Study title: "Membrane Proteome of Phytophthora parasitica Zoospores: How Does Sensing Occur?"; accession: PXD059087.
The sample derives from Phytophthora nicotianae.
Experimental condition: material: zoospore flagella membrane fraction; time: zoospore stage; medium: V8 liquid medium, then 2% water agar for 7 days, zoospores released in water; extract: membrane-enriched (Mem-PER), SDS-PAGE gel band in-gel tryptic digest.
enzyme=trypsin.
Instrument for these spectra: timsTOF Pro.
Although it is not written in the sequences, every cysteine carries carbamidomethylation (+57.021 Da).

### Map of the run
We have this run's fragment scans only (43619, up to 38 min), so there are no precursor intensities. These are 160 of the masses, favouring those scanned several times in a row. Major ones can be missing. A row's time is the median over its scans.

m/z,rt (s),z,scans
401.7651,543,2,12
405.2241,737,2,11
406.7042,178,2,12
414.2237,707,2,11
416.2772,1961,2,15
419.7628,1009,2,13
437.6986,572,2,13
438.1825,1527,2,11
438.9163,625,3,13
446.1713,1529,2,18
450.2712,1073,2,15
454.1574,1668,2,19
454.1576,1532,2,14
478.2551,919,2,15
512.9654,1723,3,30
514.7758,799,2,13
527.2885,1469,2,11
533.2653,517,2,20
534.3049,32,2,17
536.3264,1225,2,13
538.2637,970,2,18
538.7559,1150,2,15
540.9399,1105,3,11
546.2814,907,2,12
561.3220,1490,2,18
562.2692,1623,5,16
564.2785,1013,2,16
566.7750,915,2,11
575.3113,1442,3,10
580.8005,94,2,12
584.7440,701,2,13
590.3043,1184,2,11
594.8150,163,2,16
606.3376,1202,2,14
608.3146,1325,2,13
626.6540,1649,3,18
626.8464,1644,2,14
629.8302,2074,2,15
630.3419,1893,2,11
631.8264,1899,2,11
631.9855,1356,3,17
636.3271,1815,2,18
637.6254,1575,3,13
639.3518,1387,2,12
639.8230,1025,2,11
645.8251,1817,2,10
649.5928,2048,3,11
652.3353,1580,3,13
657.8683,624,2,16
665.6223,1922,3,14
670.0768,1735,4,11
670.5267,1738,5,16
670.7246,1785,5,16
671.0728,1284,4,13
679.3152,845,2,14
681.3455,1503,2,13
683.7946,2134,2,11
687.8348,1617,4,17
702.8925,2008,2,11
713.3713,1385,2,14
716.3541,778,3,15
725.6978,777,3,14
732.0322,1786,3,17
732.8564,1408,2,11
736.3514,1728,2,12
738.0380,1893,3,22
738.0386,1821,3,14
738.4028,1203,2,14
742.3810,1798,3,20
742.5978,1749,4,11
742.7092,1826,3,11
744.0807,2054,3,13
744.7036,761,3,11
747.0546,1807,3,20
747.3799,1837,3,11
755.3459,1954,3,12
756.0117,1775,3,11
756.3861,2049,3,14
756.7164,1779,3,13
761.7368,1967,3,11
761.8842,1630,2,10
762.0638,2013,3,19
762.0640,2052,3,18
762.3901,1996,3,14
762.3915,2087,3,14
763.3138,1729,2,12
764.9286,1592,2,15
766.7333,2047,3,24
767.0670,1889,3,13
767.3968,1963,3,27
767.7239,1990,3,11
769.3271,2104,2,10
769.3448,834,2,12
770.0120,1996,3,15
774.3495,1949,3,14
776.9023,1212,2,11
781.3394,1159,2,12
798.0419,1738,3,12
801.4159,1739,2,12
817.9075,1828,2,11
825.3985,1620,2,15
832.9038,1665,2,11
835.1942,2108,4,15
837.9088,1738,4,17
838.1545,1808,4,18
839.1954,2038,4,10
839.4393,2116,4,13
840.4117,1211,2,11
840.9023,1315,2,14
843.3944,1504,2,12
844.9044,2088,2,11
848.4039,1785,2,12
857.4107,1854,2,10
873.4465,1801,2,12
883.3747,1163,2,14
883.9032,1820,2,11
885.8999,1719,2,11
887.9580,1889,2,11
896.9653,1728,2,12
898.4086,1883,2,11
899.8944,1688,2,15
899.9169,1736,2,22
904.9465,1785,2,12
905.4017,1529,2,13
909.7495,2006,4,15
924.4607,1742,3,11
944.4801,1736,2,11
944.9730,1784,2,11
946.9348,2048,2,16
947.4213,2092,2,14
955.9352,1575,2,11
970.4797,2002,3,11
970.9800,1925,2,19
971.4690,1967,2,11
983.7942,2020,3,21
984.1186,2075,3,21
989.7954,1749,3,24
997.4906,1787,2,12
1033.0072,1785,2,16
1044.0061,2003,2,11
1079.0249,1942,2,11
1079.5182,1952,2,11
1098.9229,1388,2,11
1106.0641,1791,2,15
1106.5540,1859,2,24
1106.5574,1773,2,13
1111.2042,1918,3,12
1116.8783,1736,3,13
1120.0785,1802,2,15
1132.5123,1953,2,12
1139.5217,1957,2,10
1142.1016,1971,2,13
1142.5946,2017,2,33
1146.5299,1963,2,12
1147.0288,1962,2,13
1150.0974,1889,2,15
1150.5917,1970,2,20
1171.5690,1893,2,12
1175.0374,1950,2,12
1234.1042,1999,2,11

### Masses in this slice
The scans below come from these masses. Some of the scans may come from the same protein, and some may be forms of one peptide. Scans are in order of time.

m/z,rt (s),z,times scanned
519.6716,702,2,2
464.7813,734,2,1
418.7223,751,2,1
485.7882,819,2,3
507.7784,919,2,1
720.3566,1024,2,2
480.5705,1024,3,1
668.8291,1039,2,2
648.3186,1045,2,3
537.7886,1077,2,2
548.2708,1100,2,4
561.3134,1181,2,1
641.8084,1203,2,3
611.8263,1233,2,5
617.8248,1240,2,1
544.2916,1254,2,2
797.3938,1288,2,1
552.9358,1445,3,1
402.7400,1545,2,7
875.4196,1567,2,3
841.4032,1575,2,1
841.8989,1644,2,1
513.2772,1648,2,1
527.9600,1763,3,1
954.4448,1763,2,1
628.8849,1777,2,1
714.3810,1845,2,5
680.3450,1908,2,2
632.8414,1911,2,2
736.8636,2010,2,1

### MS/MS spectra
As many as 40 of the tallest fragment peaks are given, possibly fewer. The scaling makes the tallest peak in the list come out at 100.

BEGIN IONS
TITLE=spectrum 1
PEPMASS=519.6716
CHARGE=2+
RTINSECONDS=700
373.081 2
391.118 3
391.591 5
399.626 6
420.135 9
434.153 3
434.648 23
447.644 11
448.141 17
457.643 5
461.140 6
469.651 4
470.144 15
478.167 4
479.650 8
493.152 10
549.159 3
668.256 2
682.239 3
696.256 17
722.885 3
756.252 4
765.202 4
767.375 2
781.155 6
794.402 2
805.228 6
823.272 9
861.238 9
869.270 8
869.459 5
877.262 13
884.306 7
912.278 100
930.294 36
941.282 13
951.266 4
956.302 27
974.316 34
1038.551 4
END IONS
Sequence: no peptide assigned

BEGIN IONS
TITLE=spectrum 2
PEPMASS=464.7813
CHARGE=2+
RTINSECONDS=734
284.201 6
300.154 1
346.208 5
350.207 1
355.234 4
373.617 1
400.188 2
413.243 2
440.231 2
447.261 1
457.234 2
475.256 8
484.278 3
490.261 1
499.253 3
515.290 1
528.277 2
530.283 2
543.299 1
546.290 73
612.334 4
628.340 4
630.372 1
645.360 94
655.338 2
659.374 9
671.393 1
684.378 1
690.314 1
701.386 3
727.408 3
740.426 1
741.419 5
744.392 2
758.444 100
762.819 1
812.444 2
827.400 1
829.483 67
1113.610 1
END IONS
Sequence: VALVAEAQK
Certainty: 0.99
Peak annotations: {"y7": 758.444, "y6": 645.360, "y5": 546.290, "y8": 829.483, "y4": 475.256, "b3": 284.201, "y7-NH3": 741.419, "y3": 346.208, "y6-NH3": 628.340, "int(ALVA)": 355.234, "int(AEAQ)": 400.188, "int(LVAE)": 413.243, "y5-H2O": 528.277, "y7-H2O": 740.426}

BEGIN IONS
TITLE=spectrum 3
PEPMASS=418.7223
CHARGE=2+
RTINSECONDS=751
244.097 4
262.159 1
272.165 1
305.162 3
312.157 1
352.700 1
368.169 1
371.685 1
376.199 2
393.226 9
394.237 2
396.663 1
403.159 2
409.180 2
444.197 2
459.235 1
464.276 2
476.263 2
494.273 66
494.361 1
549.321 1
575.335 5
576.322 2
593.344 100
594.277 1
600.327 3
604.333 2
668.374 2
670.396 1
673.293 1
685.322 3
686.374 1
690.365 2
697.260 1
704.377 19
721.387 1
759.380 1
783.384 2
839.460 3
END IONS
Sequence: DQVTAFR
Certainty: 0.90
Peak annotations: {"y5": 593.344, "y4": 494.273, "y6-NH3": 704.377, "y3": 393.226, "y5-H2O": 575.335, "b2": 244.097, "y2-NH3": 305.162, "y4-H2O": 476.263, "y5-NH3": 576.322, "y3-NH3": 376.199}

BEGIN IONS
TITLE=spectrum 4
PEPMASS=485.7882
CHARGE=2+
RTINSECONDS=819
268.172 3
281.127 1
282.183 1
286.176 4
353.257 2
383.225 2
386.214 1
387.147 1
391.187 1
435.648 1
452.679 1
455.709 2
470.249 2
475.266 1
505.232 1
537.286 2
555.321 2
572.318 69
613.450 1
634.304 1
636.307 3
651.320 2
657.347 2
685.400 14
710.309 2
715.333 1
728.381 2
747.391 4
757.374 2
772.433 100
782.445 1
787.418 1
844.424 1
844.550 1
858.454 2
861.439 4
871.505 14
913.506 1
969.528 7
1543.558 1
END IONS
Sequence: VVSLPATQR
Certainty: 0.99
Peak annotations: {"y7": 772.433, "y5": 572.318, "y8": 871.505, "y6": 685.400, "b3": 286.176, "y4": 475.266, "y3-H2O": 386.214, "int(LPA)": 282.183}

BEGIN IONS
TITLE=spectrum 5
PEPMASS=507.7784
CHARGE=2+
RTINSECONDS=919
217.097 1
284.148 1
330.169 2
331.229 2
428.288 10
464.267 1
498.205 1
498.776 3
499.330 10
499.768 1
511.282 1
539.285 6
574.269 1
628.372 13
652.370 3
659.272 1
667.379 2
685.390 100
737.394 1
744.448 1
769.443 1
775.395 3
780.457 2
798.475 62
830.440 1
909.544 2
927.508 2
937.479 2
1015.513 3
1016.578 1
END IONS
Sequence: SEIGEAPALK
Certainty: 0.99
Peak annotations: {"y7": 685.390, "y8": 798.475, "y6": 628.372, "y5": 499.330, "y4": 428.288, "p-H2O^2": 498.776, "b3": 330.169, "y7-H2O": 667.379, "y3": 331.229, "y8-H2O": 780.457, "y9": 927.508, "y9^2": 464.267}

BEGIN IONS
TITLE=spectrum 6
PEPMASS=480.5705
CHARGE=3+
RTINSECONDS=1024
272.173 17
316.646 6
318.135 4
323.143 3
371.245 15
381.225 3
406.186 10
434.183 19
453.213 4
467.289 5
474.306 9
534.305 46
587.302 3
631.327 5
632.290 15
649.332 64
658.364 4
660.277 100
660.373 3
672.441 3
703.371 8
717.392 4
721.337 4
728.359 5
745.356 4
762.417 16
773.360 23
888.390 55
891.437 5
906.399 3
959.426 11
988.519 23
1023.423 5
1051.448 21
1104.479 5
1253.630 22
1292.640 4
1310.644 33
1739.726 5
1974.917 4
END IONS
Sequence: EGGAHPELDYVPR
Certainty: 0.99
Peak annotations: {"b7-H2O": 660.277, "y5": 649.332, "b9-H2O": 888.390, "y4": 534.305, "y12": 1310.644, "y8": 988.519, "b8-H2O": 773.360, "y11": 1253.630, "b10-H2O": 1051.448, "b5-H2O": 434.183, "y2": 272.173, "y6": 762.417, "y3": 371.245, "y5-H2O": 631.327, "y12-H2O": 1292.640, "b9": 906.399}

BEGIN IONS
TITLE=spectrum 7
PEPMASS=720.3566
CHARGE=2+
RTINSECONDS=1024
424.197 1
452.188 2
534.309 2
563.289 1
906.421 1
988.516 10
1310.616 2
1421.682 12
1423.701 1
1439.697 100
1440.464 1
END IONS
Sequence: EGGAHPELDYVPR
Certainty: 0.90
Peak annotations: {"p": 1439.697, "y8": 988.516, "b5": 452.188, "y4": 534.309, "a5": 424.197, "y9^2": 563.289}

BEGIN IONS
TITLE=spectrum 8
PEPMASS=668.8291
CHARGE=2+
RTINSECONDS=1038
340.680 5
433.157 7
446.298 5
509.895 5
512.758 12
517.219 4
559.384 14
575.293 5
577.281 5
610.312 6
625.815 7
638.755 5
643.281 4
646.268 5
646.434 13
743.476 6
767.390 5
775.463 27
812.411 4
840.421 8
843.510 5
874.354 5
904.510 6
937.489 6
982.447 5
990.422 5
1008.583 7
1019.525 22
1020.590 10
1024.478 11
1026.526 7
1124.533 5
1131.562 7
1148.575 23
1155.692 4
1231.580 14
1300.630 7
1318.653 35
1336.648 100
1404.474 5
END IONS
Sequence: STEDEESIVTVK
Certainty: 0.99
Peak annotations: {"p": 1336.648, "y7": 775.463, "y10": 1148.575, "y9": 1019.525, "y5": 559.384, "y10-NH3": 1131.562, "b4": 433.157, "y8": 904.510, "b9": 990.422, "y4": 446.298}

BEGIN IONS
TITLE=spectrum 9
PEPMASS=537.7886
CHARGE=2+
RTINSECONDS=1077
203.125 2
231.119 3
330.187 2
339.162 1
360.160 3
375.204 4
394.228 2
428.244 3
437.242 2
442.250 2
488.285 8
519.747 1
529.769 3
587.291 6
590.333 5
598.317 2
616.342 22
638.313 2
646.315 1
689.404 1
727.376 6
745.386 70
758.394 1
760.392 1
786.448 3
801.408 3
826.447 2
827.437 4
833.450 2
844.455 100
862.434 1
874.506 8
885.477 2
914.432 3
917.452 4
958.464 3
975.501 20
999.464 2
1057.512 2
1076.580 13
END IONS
Sequence: VMVEQLEAR
Certainty: 0.99
Peak annotations: {"y7": 844.455, "y6": 745.386, "y5": 616.342, "y8": 975.501, "y4": 488.285, "b5": 587.291, "y6-H2O": 727.376, "y7-NH3": 827.437, "y3": 375.204, "int(MVE)": 360.160, "y8-NH3": 958.464, "b2": 231.119, "a2": 203.125, "y7-H2O": 826.447, "b3": 330.187}

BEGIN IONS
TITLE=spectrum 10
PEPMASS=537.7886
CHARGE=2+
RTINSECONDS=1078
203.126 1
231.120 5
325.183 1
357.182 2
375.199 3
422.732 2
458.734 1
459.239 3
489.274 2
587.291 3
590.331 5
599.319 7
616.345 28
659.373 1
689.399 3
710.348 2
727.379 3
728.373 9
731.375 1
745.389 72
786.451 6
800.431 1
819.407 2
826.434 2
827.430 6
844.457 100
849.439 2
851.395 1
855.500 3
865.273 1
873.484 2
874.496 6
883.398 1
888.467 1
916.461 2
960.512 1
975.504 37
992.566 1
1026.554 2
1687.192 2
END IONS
The same precursor as scan 9 and at about the same time. Recurring here: that scan's b2, b5, y3, y5, y6, y7 and y8.
Sequence: VMVEQLEAR
Certainty: 0.99
Peak annotations: {"y7": 844.457, "y6": 745.389, "y8": 975.504, "y5": 616.345, "y5-NH3": 599.319, "y7-NH3": 827.430, "b2": 231.120, "y3": 375.199, "b5": 587.291, "y6-H2O": 727.379, "y7^2": 422.732, "int(VEQ)": 357.182, "a2": 203.126}

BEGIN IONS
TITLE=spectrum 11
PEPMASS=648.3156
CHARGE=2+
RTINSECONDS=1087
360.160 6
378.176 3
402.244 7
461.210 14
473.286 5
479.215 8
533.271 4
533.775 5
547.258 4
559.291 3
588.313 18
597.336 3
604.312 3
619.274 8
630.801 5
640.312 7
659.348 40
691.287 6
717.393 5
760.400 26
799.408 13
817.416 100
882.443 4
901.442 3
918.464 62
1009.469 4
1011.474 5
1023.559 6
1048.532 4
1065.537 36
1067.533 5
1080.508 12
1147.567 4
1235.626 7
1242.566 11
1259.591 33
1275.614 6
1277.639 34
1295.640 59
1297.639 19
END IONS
Sequence: ETFTGTADALNR
Certainty: 0.99
Peak annotations: {"y8": 817.416, "y9": 918.464, "y6": 659.348, "y10": 1065.537, "y7": 760.400, "y5": 588.313, "b4-H2O": 461.210, "y8-H2O": 799.408, "b4": 479.215, "b6-H2O": 619.274, "y3": 402.244, "b3-H2O": 360.160, "y4": 473.286, "y10^2": 533.271, "y9-NH3": 901.442}

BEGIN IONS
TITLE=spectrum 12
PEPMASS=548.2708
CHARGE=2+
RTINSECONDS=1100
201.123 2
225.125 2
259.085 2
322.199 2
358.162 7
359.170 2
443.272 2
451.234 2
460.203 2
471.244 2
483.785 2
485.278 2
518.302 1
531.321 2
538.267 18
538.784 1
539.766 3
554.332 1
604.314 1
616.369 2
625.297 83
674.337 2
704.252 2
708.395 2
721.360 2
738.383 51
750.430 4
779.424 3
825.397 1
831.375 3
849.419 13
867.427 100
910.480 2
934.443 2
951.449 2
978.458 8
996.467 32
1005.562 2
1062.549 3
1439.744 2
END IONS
Sequence: VEELSSEFR
Certainty: 0.99
Peak annotations: {"y7": 867.427, "y5": 625.297, "y6": 738.383, "y8": 996.467, "y4": 538.267, "y7-H2O": 849.419, "y8-H2O": 978.458, "b3": 358.162, "p-NH3^2": 539.766, "b4": 471.244, "a2": 201.123, "y6-NH3": 721.360, "y3": 451.234}

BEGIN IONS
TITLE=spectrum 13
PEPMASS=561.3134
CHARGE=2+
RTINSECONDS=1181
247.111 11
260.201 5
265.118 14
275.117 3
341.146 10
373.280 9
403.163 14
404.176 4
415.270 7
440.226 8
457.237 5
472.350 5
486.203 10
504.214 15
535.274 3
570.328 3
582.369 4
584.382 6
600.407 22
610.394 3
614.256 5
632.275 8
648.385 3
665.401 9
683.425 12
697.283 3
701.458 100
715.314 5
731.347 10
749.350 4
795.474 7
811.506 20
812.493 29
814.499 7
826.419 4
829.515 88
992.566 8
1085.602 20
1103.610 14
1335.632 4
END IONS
Sequence: EYQTQVLLK
Certainty: 0.99
Peak annotations: {"y6": 701.458, "y7": 829.515, "y7-NH3": 812.493, "y5": 600.407, "y7-H2O": 811.506, "b4-H2O": 504.214, "b3-H2O": 403.163, "a2": 265.118, "b6-H2O": 731.347, "y3": 373.280, "y8": 992.566, "b5-H2O": 632.275, "y2": 260.201, "y4": 472.350, "b6": 749.350}

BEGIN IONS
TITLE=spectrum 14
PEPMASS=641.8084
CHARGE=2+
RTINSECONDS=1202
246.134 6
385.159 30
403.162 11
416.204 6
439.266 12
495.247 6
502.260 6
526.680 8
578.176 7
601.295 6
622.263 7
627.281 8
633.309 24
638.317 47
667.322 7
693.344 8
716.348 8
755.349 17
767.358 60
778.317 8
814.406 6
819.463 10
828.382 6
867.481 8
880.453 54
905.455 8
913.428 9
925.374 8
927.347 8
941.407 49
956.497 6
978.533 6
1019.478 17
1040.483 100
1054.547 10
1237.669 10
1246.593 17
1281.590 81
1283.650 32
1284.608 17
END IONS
Sequence: ELCLEAQYEK
Certainty: 0.85
Peak annotations: {"y8": 1040.483, "y6": 767.358, "y7": 880.453, "y5": 638.317, "b3-H2O": 385.159, "b3": 403.162, "b5-H2O": 627.281}

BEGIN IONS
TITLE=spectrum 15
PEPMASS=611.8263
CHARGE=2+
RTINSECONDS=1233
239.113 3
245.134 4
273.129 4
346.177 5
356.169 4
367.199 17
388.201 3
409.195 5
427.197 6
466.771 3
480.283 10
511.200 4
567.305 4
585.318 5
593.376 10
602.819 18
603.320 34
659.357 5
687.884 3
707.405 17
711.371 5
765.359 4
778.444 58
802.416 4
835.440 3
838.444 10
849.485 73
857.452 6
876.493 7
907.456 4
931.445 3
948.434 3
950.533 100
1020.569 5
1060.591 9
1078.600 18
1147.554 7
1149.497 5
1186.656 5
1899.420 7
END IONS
Sequence: unidentified

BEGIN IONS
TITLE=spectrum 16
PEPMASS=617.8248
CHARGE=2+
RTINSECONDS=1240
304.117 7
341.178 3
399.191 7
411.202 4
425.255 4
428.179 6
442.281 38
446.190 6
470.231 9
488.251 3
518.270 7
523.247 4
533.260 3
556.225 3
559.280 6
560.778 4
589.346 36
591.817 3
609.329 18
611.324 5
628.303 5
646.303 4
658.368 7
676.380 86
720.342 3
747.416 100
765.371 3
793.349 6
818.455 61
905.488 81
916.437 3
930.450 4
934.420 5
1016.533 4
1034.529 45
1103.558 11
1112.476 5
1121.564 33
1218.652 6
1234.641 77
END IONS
Sequence: LSESAASFPVAR
Certainty: 0.99
Peak annotations: {"y7": 747.416, "y6": 676.380, "y9": 905.488, "p": 1234.641, "y8": 818.455, "y10": 1034.529, "y4": 442.281, "y5": 589.346, "y11": 1121.564, "y11-H2O": 1103.558, "b5-H2O": 470.231, "y6-H2O": 658.368, "b4-H2O": 399.191, "int(SES)": 304.117, "b6": 559.280, "b7-H2O": 628.303, "y4-NH3": 425.255, "b7": 646.303}

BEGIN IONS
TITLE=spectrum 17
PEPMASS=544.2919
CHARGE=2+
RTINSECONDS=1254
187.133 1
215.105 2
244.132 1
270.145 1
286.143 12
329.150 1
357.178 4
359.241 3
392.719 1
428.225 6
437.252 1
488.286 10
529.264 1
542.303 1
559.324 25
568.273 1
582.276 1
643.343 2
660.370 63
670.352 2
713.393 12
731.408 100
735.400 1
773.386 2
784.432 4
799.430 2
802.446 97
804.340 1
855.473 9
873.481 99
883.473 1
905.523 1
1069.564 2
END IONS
Sequence: DVAAATAEALR
Certainty: 0.99
Peak annotations: {"y7": 731.408, "y9": 873.481, "y8": 802.446, "y6": 660.370, "y5": 559.324, "y7-H2O": 713.393, "b3": 286.143, "y4": 488.286, "y9-H2O": 855.473, "y8-H2O": 784.432, "b4": 357.178, "y3": 359.241, "b2": 215.105, "y6-NH3": 643.343, "y8-H2O^2": 392.719, "b6": 529.264, "int(AAT)": 244.132, "y5-NH3": 542.303}

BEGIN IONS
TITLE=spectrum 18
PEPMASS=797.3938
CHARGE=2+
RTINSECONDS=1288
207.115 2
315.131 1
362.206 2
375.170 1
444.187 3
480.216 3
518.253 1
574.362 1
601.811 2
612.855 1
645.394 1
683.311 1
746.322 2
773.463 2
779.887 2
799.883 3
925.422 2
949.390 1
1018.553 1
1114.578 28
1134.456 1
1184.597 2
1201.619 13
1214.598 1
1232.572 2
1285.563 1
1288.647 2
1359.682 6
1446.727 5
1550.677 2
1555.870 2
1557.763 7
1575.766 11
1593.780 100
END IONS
Sequence: FSASSPDEQALVSGAK
Certainty: 0.99
Peak annotations: {"p": 1593.780, "y11": 1114.578, "y12": 1201.619, "y14": 1359.682, "y15": 1446.727, "b5": 480.216, "b12": 1232.572, "y4": 362.206, "y13": 1288.647, "y8": 773.463, "y12-NH3": 1184.597, "a2": 207.115, "b12-H2O": 1214.598, "b4-H2O": 375.170, "b9": 949.390, "y6": 574.362, "y7": 645.394}

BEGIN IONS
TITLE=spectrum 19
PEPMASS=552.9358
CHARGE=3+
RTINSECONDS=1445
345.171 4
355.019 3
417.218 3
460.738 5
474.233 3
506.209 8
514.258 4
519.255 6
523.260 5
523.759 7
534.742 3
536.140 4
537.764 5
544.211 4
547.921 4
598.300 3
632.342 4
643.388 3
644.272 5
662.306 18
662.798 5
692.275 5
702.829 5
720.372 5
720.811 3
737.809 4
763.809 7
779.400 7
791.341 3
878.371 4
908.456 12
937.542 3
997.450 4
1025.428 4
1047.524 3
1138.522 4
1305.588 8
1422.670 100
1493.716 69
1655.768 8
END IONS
Sequence: YAVYDHEFLTADGR
Certainty: 0.90
Peak annotations: {"y12": 1422.670, "y13": 1493.716, "y11^2": 662.306, "y8": 908.456, "y11-H2O": 1305.588, "y7": 779.400, "y5": 519.255, "y12-H2O^2": 702.829, "y9^2": 523.260, "y6": 632.342, "y9-H2O^2": 514.258, "b8": 1025.428, "a8": 997.450, "b9": 1138.522, "b7": 878.371}

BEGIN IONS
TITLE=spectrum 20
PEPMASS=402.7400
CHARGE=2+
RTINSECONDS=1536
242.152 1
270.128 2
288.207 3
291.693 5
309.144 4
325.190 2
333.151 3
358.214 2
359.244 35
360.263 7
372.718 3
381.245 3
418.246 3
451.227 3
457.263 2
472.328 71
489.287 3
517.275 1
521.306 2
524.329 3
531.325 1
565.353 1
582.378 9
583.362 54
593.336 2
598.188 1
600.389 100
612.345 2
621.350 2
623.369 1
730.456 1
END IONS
Sequence: GFQLALR
Certainty: 0.98
Peak annotations: {"y5": 600.389, "y4": 472.328, "y5-NH3": 583.362, "y3": 359.244, "y2": 288.207, "a5": 489.287, "b6-H2O": 612.345, "b5": 517.275, "int(QL)": 242.152}

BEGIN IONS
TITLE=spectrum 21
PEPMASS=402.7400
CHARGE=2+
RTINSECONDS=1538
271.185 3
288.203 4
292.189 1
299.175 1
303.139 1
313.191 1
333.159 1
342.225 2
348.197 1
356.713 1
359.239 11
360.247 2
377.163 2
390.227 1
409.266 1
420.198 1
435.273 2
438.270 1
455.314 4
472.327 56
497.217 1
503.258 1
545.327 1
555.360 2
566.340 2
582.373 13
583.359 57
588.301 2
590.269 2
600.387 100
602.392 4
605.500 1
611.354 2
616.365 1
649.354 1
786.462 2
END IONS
Same precursor as scan 20 and at about the same time. Recurring here: scan 20's y2, y3, y4 and y5.
Sequence: GFQLALR
Certainty: 0.90
Peak annotations: {"y5": 600.387, "y5-NH3": 583.359, "y4": 472.327, "y3": 359.239, "y2": 288.203, "b3": 333.159, "int(QLA)": 313.191, "y5-NH3^2": 292.189}

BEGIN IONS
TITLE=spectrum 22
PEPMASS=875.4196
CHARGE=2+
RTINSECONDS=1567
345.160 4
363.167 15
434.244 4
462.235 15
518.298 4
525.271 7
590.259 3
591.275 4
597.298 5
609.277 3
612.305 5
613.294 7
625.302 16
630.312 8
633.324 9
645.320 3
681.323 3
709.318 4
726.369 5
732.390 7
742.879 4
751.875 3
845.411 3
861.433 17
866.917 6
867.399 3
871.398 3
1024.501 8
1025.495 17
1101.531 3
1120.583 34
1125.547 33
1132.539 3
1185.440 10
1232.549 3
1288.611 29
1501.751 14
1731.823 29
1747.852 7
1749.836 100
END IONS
Sequence: FTNVYTYEVDGNTVK
Certainty: 0.99
Peak annotations: {"p": 1749.836, "y10": 1125.547, "y11": 1288.611, "y8": 861.433, "b5": 625.302, "b4": 462.235, "b3": 363.167, "y6": 633.324, "y9": 1024.501, "y7": 732.390, "p-NH3^2": 866.917, "b6-NH3": 709.318, "a4": 434.244, "y5": 518.298, "b3-H2O": 345.160, "b10": 1232.549, "b7-H2O": 871.398}

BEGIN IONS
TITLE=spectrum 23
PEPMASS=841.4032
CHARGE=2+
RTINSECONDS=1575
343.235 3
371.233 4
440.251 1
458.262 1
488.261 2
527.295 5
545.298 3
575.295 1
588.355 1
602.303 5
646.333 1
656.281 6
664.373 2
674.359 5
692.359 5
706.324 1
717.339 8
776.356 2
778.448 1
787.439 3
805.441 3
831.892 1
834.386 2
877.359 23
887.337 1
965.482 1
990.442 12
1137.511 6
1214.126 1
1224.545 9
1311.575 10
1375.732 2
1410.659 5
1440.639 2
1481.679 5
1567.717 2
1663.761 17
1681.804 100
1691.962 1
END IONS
Sequence: LSAVSSFICDNGQQR
Certainty: 0.99
Peak annotations: {"p": 1681.804, "y7": 877.359, "y8": 990.442, "y11": 1311.575, "y10": 1224.545, "y6": 717.339, "y9": 1137.511, "y11^2": 656.281, "y5": 602.303, "y12": 1410.659, "y13": 1481.679, "b7": 692.359, "b7-H2O": 674.359, "b4": 371.233, "a4": 343.235, "b8": 805.441, "b8-H2O": 787.439, "b6": 545.298, "y4": 488.261, "y14-NH3^2": 776.356, "b5-H2O": 440.251, "b9": 965.482, "b5": 458.262}

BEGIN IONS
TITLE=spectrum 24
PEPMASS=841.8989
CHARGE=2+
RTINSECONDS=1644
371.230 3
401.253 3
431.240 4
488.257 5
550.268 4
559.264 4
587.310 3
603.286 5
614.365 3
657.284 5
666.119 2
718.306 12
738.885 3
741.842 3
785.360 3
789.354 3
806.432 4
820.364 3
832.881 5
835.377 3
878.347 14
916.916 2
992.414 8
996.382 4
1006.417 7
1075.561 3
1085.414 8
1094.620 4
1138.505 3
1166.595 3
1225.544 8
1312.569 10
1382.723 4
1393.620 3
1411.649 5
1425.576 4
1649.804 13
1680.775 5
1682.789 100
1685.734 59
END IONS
Compared with scan 23, this peptide measures about 0.99 Da heavier. The peaks in common include that scan's b4 and y4. Shifted by that mass: scan 23's y5 to 603.286, y7 to 878.347, y9 to 1138.505, y10 to 1225.544, y11 to 1312.569.
Sequence: LSAVSSFICDN[Deamidated]GQQR
Certainty: 0.98
Peak annotations: {"p": 1682.789, "y7": 878.347, "y6": 718.306, "y11": 1312.569, "y10": 1225.544, "p-H2O^2": 832.881, "y4": 488.257, "y12": 1411.649, "y5": 603.286, "y3": 431.240, "y13^2": 741.842, "y9": 1138.505, "y12-H2O": 1393.620, "y14^2": 785.360, "b4": 371.230}

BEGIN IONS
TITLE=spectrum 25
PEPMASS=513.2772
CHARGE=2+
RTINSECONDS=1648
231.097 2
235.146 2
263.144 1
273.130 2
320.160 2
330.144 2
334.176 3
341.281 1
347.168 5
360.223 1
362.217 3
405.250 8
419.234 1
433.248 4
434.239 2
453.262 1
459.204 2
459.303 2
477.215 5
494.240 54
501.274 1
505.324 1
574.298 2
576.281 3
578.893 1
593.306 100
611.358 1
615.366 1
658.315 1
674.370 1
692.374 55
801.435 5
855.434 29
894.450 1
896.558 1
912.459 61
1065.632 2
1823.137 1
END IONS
Sequence: LGYVVFGDR
Certainty: 0.99
Peak annotations: {"y5": 593.306, "y8": 912.459, "y6": 692.374, "y4": 494.240, "y7": 855.434, "a4": 405.250, "y3": 347.168, "y4-NH3": 477.215, "b4": 433.248, "b3": 334.176, "y5-NH3": 576.281, "int(GYV)": 320.160, "y3-NH3": 330.144, "y8-H2O": 894.450, "y6-H2O": 674.370}

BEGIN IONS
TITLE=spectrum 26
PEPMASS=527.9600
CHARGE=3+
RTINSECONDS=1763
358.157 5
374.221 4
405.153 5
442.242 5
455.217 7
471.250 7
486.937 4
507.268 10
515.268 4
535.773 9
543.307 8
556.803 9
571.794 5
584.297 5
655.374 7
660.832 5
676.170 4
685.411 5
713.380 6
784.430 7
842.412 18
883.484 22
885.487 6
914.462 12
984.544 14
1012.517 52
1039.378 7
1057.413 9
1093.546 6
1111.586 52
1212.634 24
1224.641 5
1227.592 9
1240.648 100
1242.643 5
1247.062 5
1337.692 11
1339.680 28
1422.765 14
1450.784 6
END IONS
Sequence: VAPHHIEVEVEPIL
Certainty: 0.95
Peak annotations: {"b11": 1240.648, "b9": 1012.517, "b10": 1111.586, "b8": 883.484, "b12": 1337.692, "int(IEVE)": 471.250, "b6": 655.374, "b7": 784.430, "int(EVEP)": 455.217, "b13": 1450.784, "int(PHHIEV)": 713.380, "b8^2": 442.242}

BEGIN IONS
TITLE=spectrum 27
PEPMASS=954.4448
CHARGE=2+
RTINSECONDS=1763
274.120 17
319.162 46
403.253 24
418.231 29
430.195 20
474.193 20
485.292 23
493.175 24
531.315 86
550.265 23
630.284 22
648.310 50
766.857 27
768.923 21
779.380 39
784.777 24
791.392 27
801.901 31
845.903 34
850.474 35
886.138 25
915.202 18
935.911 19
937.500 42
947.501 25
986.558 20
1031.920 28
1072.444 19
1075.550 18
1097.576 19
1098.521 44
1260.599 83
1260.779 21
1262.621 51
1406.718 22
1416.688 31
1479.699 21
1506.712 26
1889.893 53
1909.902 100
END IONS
Sequence: FASADGVYCSGYVIVN[Deamidated]GK
Certainty: 0.85
Peak annotations: {"y5": 531.315, "y11": 1260.599, "y3": 319.162, "y9": 937.500, "y8": 850.474, "y13": 1416.688, "y4": 418.231, "b7-H2O": 630.284}

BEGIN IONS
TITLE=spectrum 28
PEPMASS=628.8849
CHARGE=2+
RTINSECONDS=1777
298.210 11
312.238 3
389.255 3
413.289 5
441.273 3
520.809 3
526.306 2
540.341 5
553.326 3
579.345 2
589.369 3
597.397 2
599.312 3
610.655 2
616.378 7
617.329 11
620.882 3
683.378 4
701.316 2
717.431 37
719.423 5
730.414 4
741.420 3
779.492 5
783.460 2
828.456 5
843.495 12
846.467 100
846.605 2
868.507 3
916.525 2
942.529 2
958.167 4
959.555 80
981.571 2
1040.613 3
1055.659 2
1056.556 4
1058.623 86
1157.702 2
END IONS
Sequence: VVVLETNIITR
Certainty: 0.99
Peak annotations: {"y7": 846.467, "y9": 1058.623, "y8": 959.555, "y6": 717.431, "b3": 298.210, "y5": 616.378, "b5": 540.341, "y7-H2O": 828.456, "y9-H2O^2": 520.809, "y9-H2O": 1040.613, "y3": 389.255, "b8": 868.507, "int(VVLE)": 441.273, "y10^2": 579.345, "y8-NH3": 942.529, "y10": 1157.702}

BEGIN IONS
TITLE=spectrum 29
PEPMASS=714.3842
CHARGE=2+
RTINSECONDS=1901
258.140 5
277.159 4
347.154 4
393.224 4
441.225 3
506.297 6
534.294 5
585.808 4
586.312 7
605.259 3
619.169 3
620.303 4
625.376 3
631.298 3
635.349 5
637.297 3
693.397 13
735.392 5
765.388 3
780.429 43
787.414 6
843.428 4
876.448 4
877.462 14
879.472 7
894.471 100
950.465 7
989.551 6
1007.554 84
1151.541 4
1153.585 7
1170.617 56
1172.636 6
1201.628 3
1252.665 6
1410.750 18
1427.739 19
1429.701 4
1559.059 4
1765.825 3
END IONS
Sequence: SAVYLNSYELLR
Certainty: 0.99
Peak annotations: {"y7": 894.471, "y8": 1007.554, "y9": 1170.617, "y6": 780.429, "y5": 693.397, "y9-NH3": 1153.585, "y8-H2O": 989.551, "a5": 506.297, "y10-NH3": 1252.665, "y10^2": 635.349, "b5": 534.294, "y9^2": 585.808}

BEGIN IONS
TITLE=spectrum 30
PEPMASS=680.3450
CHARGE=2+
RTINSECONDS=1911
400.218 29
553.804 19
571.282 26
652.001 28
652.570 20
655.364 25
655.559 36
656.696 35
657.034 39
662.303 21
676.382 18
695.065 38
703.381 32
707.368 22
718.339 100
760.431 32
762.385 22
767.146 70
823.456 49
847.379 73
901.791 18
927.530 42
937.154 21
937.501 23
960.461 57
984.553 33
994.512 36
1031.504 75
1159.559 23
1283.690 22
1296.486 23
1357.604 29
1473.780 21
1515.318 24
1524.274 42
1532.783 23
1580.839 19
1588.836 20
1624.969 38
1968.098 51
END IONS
Sequence: SLQALEPEMWR
Certainty: 0.95
Peak annotations: {"y5": 718.339, "y8": 1031.504, "y6": 847.379, "y7": 960.461, "b4": 400.218, "y9-H2O^2": 571.282, "y9": 1159.559}

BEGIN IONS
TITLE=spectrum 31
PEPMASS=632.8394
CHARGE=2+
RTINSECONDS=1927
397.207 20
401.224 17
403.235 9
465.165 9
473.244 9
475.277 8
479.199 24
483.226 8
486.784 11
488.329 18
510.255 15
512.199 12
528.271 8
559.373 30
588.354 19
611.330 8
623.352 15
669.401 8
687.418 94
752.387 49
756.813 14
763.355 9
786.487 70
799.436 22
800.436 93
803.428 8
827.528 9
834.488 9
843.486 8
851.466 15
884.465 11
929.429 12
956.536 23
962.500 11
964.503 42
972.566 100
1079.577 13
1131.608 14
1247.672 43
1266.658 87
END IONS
Sequence: YEWVQAVLTR
Certainty: 0.90
Peak annotations: {"y8": 972.566, "y6": 687.418, "y7": 786.487, "b3": 479.199, "y8^2": 486.784, "y6-H2O": 669.401}

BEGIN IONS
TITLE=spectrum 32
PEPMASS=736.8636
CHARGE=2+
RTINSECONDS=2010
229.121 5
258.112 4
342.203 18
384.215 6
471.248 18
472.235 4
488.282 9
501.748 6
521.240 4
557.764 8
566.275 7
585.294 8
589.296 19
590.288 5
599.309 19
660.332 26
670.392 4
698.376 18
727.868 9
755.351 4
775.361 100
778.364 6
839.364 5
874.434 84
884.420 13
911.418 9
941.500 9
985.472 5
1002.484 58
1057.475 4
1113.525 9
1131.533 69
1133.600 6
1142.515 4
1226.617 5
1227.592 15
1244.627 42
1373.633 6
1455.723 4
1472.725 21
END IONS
Sequence: DLIEQVDAGLEDR
Certainty: 0.99
Peak annotations: {"y7": 775.361, "y8": 874.434, "y10": 1131.533, "y9": 1002.484, "y11": 1244.627, "y6": 660.332, "p": 1472.725, "b5": 599.309, "y5": 589.296, "b6": 698.376, "b4": 471.248, "b3": 342.203, "y11-NH3": 1227.592, "y10-H2O": 1113.525, "p-H2O^2": 727.868, "y10-NH3^2": 557.764, "y10^2": 566.275, "y9^2": 501.748, "y11-H2O": 1226.617, "b2": 229.121, "y9-NH3": 985.472, "int(EQ)": 258.112}

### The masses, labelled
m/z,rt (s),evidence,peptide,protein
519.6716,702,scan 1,unlabelled,-
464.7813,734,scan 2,VALVAEAQK,Glucosidase 2 subunit beta (A0A0W8DTZ5)
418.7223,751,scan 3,DQVTAFR,Sec20 C-terminal domain-containing protein (W2NAR8)
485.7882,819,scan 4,VVSLPATQR,Phospholipid-transporting ATPase (W2HNZ5)
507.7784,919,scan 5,SEIGEAPALK,Uncharacterized protein (W2I1X8)
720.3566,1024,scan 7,EGGAHPELDYVPR,Uncharacterized protein (W2I1X8)
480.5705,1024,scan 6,EGGAHPELDYVPR,Uncharacterized protein (W2I1X8)
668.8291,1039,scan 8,STEDEESIVTVK,Glucosidase 2 subunit beta (A0A0W8DTZ5)
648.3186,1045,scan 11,ETFTGTADALNR,Phospholipid-transporting ATPase (W2HNZ5)
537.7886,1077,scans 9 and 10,VMVEQLEAR,Glucosidase 2 subunit beta (A0A0W8DTZ5)
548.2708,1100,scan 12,VEELSSEFR,Sec20 C-terminal domain-containing protein (W2NAR8)
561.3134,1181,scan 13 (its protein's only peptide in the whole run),EYQTQVLLK,Uncharacterized protein (W2LS01) (rests on one peptide)
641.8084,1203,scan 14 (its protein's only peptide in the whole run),ELCLEAQYEK,KATNA1 (rests on one peptide)
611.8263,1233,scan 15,unlabelled,-
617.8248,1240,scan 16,LSESAASFPVAR,Tetraspanin (W2KY70)
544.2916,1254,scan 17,DVAAATAEALR,Sec20 C-terminal domain-containing protein (W2NAR8)
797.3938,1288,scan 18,FSASSPDEQALVSGAK,Phospholipid-transporting ATPase (W2HNZ5)
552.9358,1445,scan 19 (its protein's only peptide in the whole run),YAVYDHEFLTADGR,Actin-depolymerizing factor 7 (W2GSY4) (rests on one peptide)
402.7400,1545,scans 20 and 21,GFQLALR,Sec20 C-terminal domain-containing protein (W2NAR8)
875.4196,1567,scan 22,FTNVYTYEVDGNTVK,Transmembrane protein (A0A0W8BVG1)
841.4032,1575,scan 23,LSAVSSFICDNGQQR,Glucosidase 2 subunit beta (A0A0W8DTZ5)
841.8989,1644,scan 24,LSAVSSFICDN[Deamidated]GQQR,Glucosidase 2 subunit beta (A0A0W8DTZ5)
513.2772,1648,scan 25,LGYVVFGDR,Uncharacterized protein (W2NRV5)
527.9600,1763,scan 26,VAPHHIEVEVEPIL,Glucosidase 2 subunit beta (A0A0W8DTZ5)
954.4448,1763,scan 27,FASADGVYCSGYVIVN[Deamidated]GK,Transmembrane protein (A0A0W8BVG1)
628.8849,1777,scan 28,VVVLETNIITR,Tetraspanin (W2KY70)
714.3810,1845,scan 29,SAVYLNSYELLR,Uncharacterized protein (W2NRV5)
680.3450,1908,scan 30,SLQALEPEMWR,Uncharacterized protein (W2NRV5)
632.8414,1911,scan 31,YEWVQAVLTR,a variant or close relative of Glucosidase 2 subunit beta (A0A0W8DTZ5)
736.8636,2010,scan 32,DLIEQVDAGLEDR,Glucosidase 2 subunit beta (A0A0W8DTZ5)

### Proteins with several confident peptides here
- Scans 2, 8, 9, 10, 23, 24, 26, 31 and 32: 7 peptides of Glucosidase 2 subunit beta (AM588_10009735, A0A0W8DTZ5) or of its close relatives.
- Scans 3, 12, 17, 20 and 21: 4 peptides of Sec20 C-terminal domain-containing protein (L914_10018, W2NAR8). These scans cover residues 53-59, 64-70, 80-88 and 149-159 of its 254 residues.
- Scans 4, 11 and 18: 3 peptides of Phospholipid-transporting ATPase (L914_00477, W2HNZ5). These scans cover residues 62-70, 174-185 and 579-594 of its 1324 residues.
- Scans 5, 6 and 7: 2 peptides of Uncharacterized protein (L914_18886, W2I1X8). These scans cover residues 52-64 and 72-81 of its 81 residues.
- Scans 16 and 28: 2 peptides of Tetraspanin (L917_11108, W2KY70). These scans cover residues 46-57 and 177-187 of its 340 residues.
- Scans 22 and 27: 2 peptides of Transmembrane protein (AM587_10009338, A0A0W8BVG1). These scans cover residues 652-669 and 690-704 of its 729 residues.
- Scans 25, 29 and 30: 3 peptides of Uncharacterized protein (L914_05553, W2NRV5). These scans cover residues 643-663 and 710-720 of its 741 residues.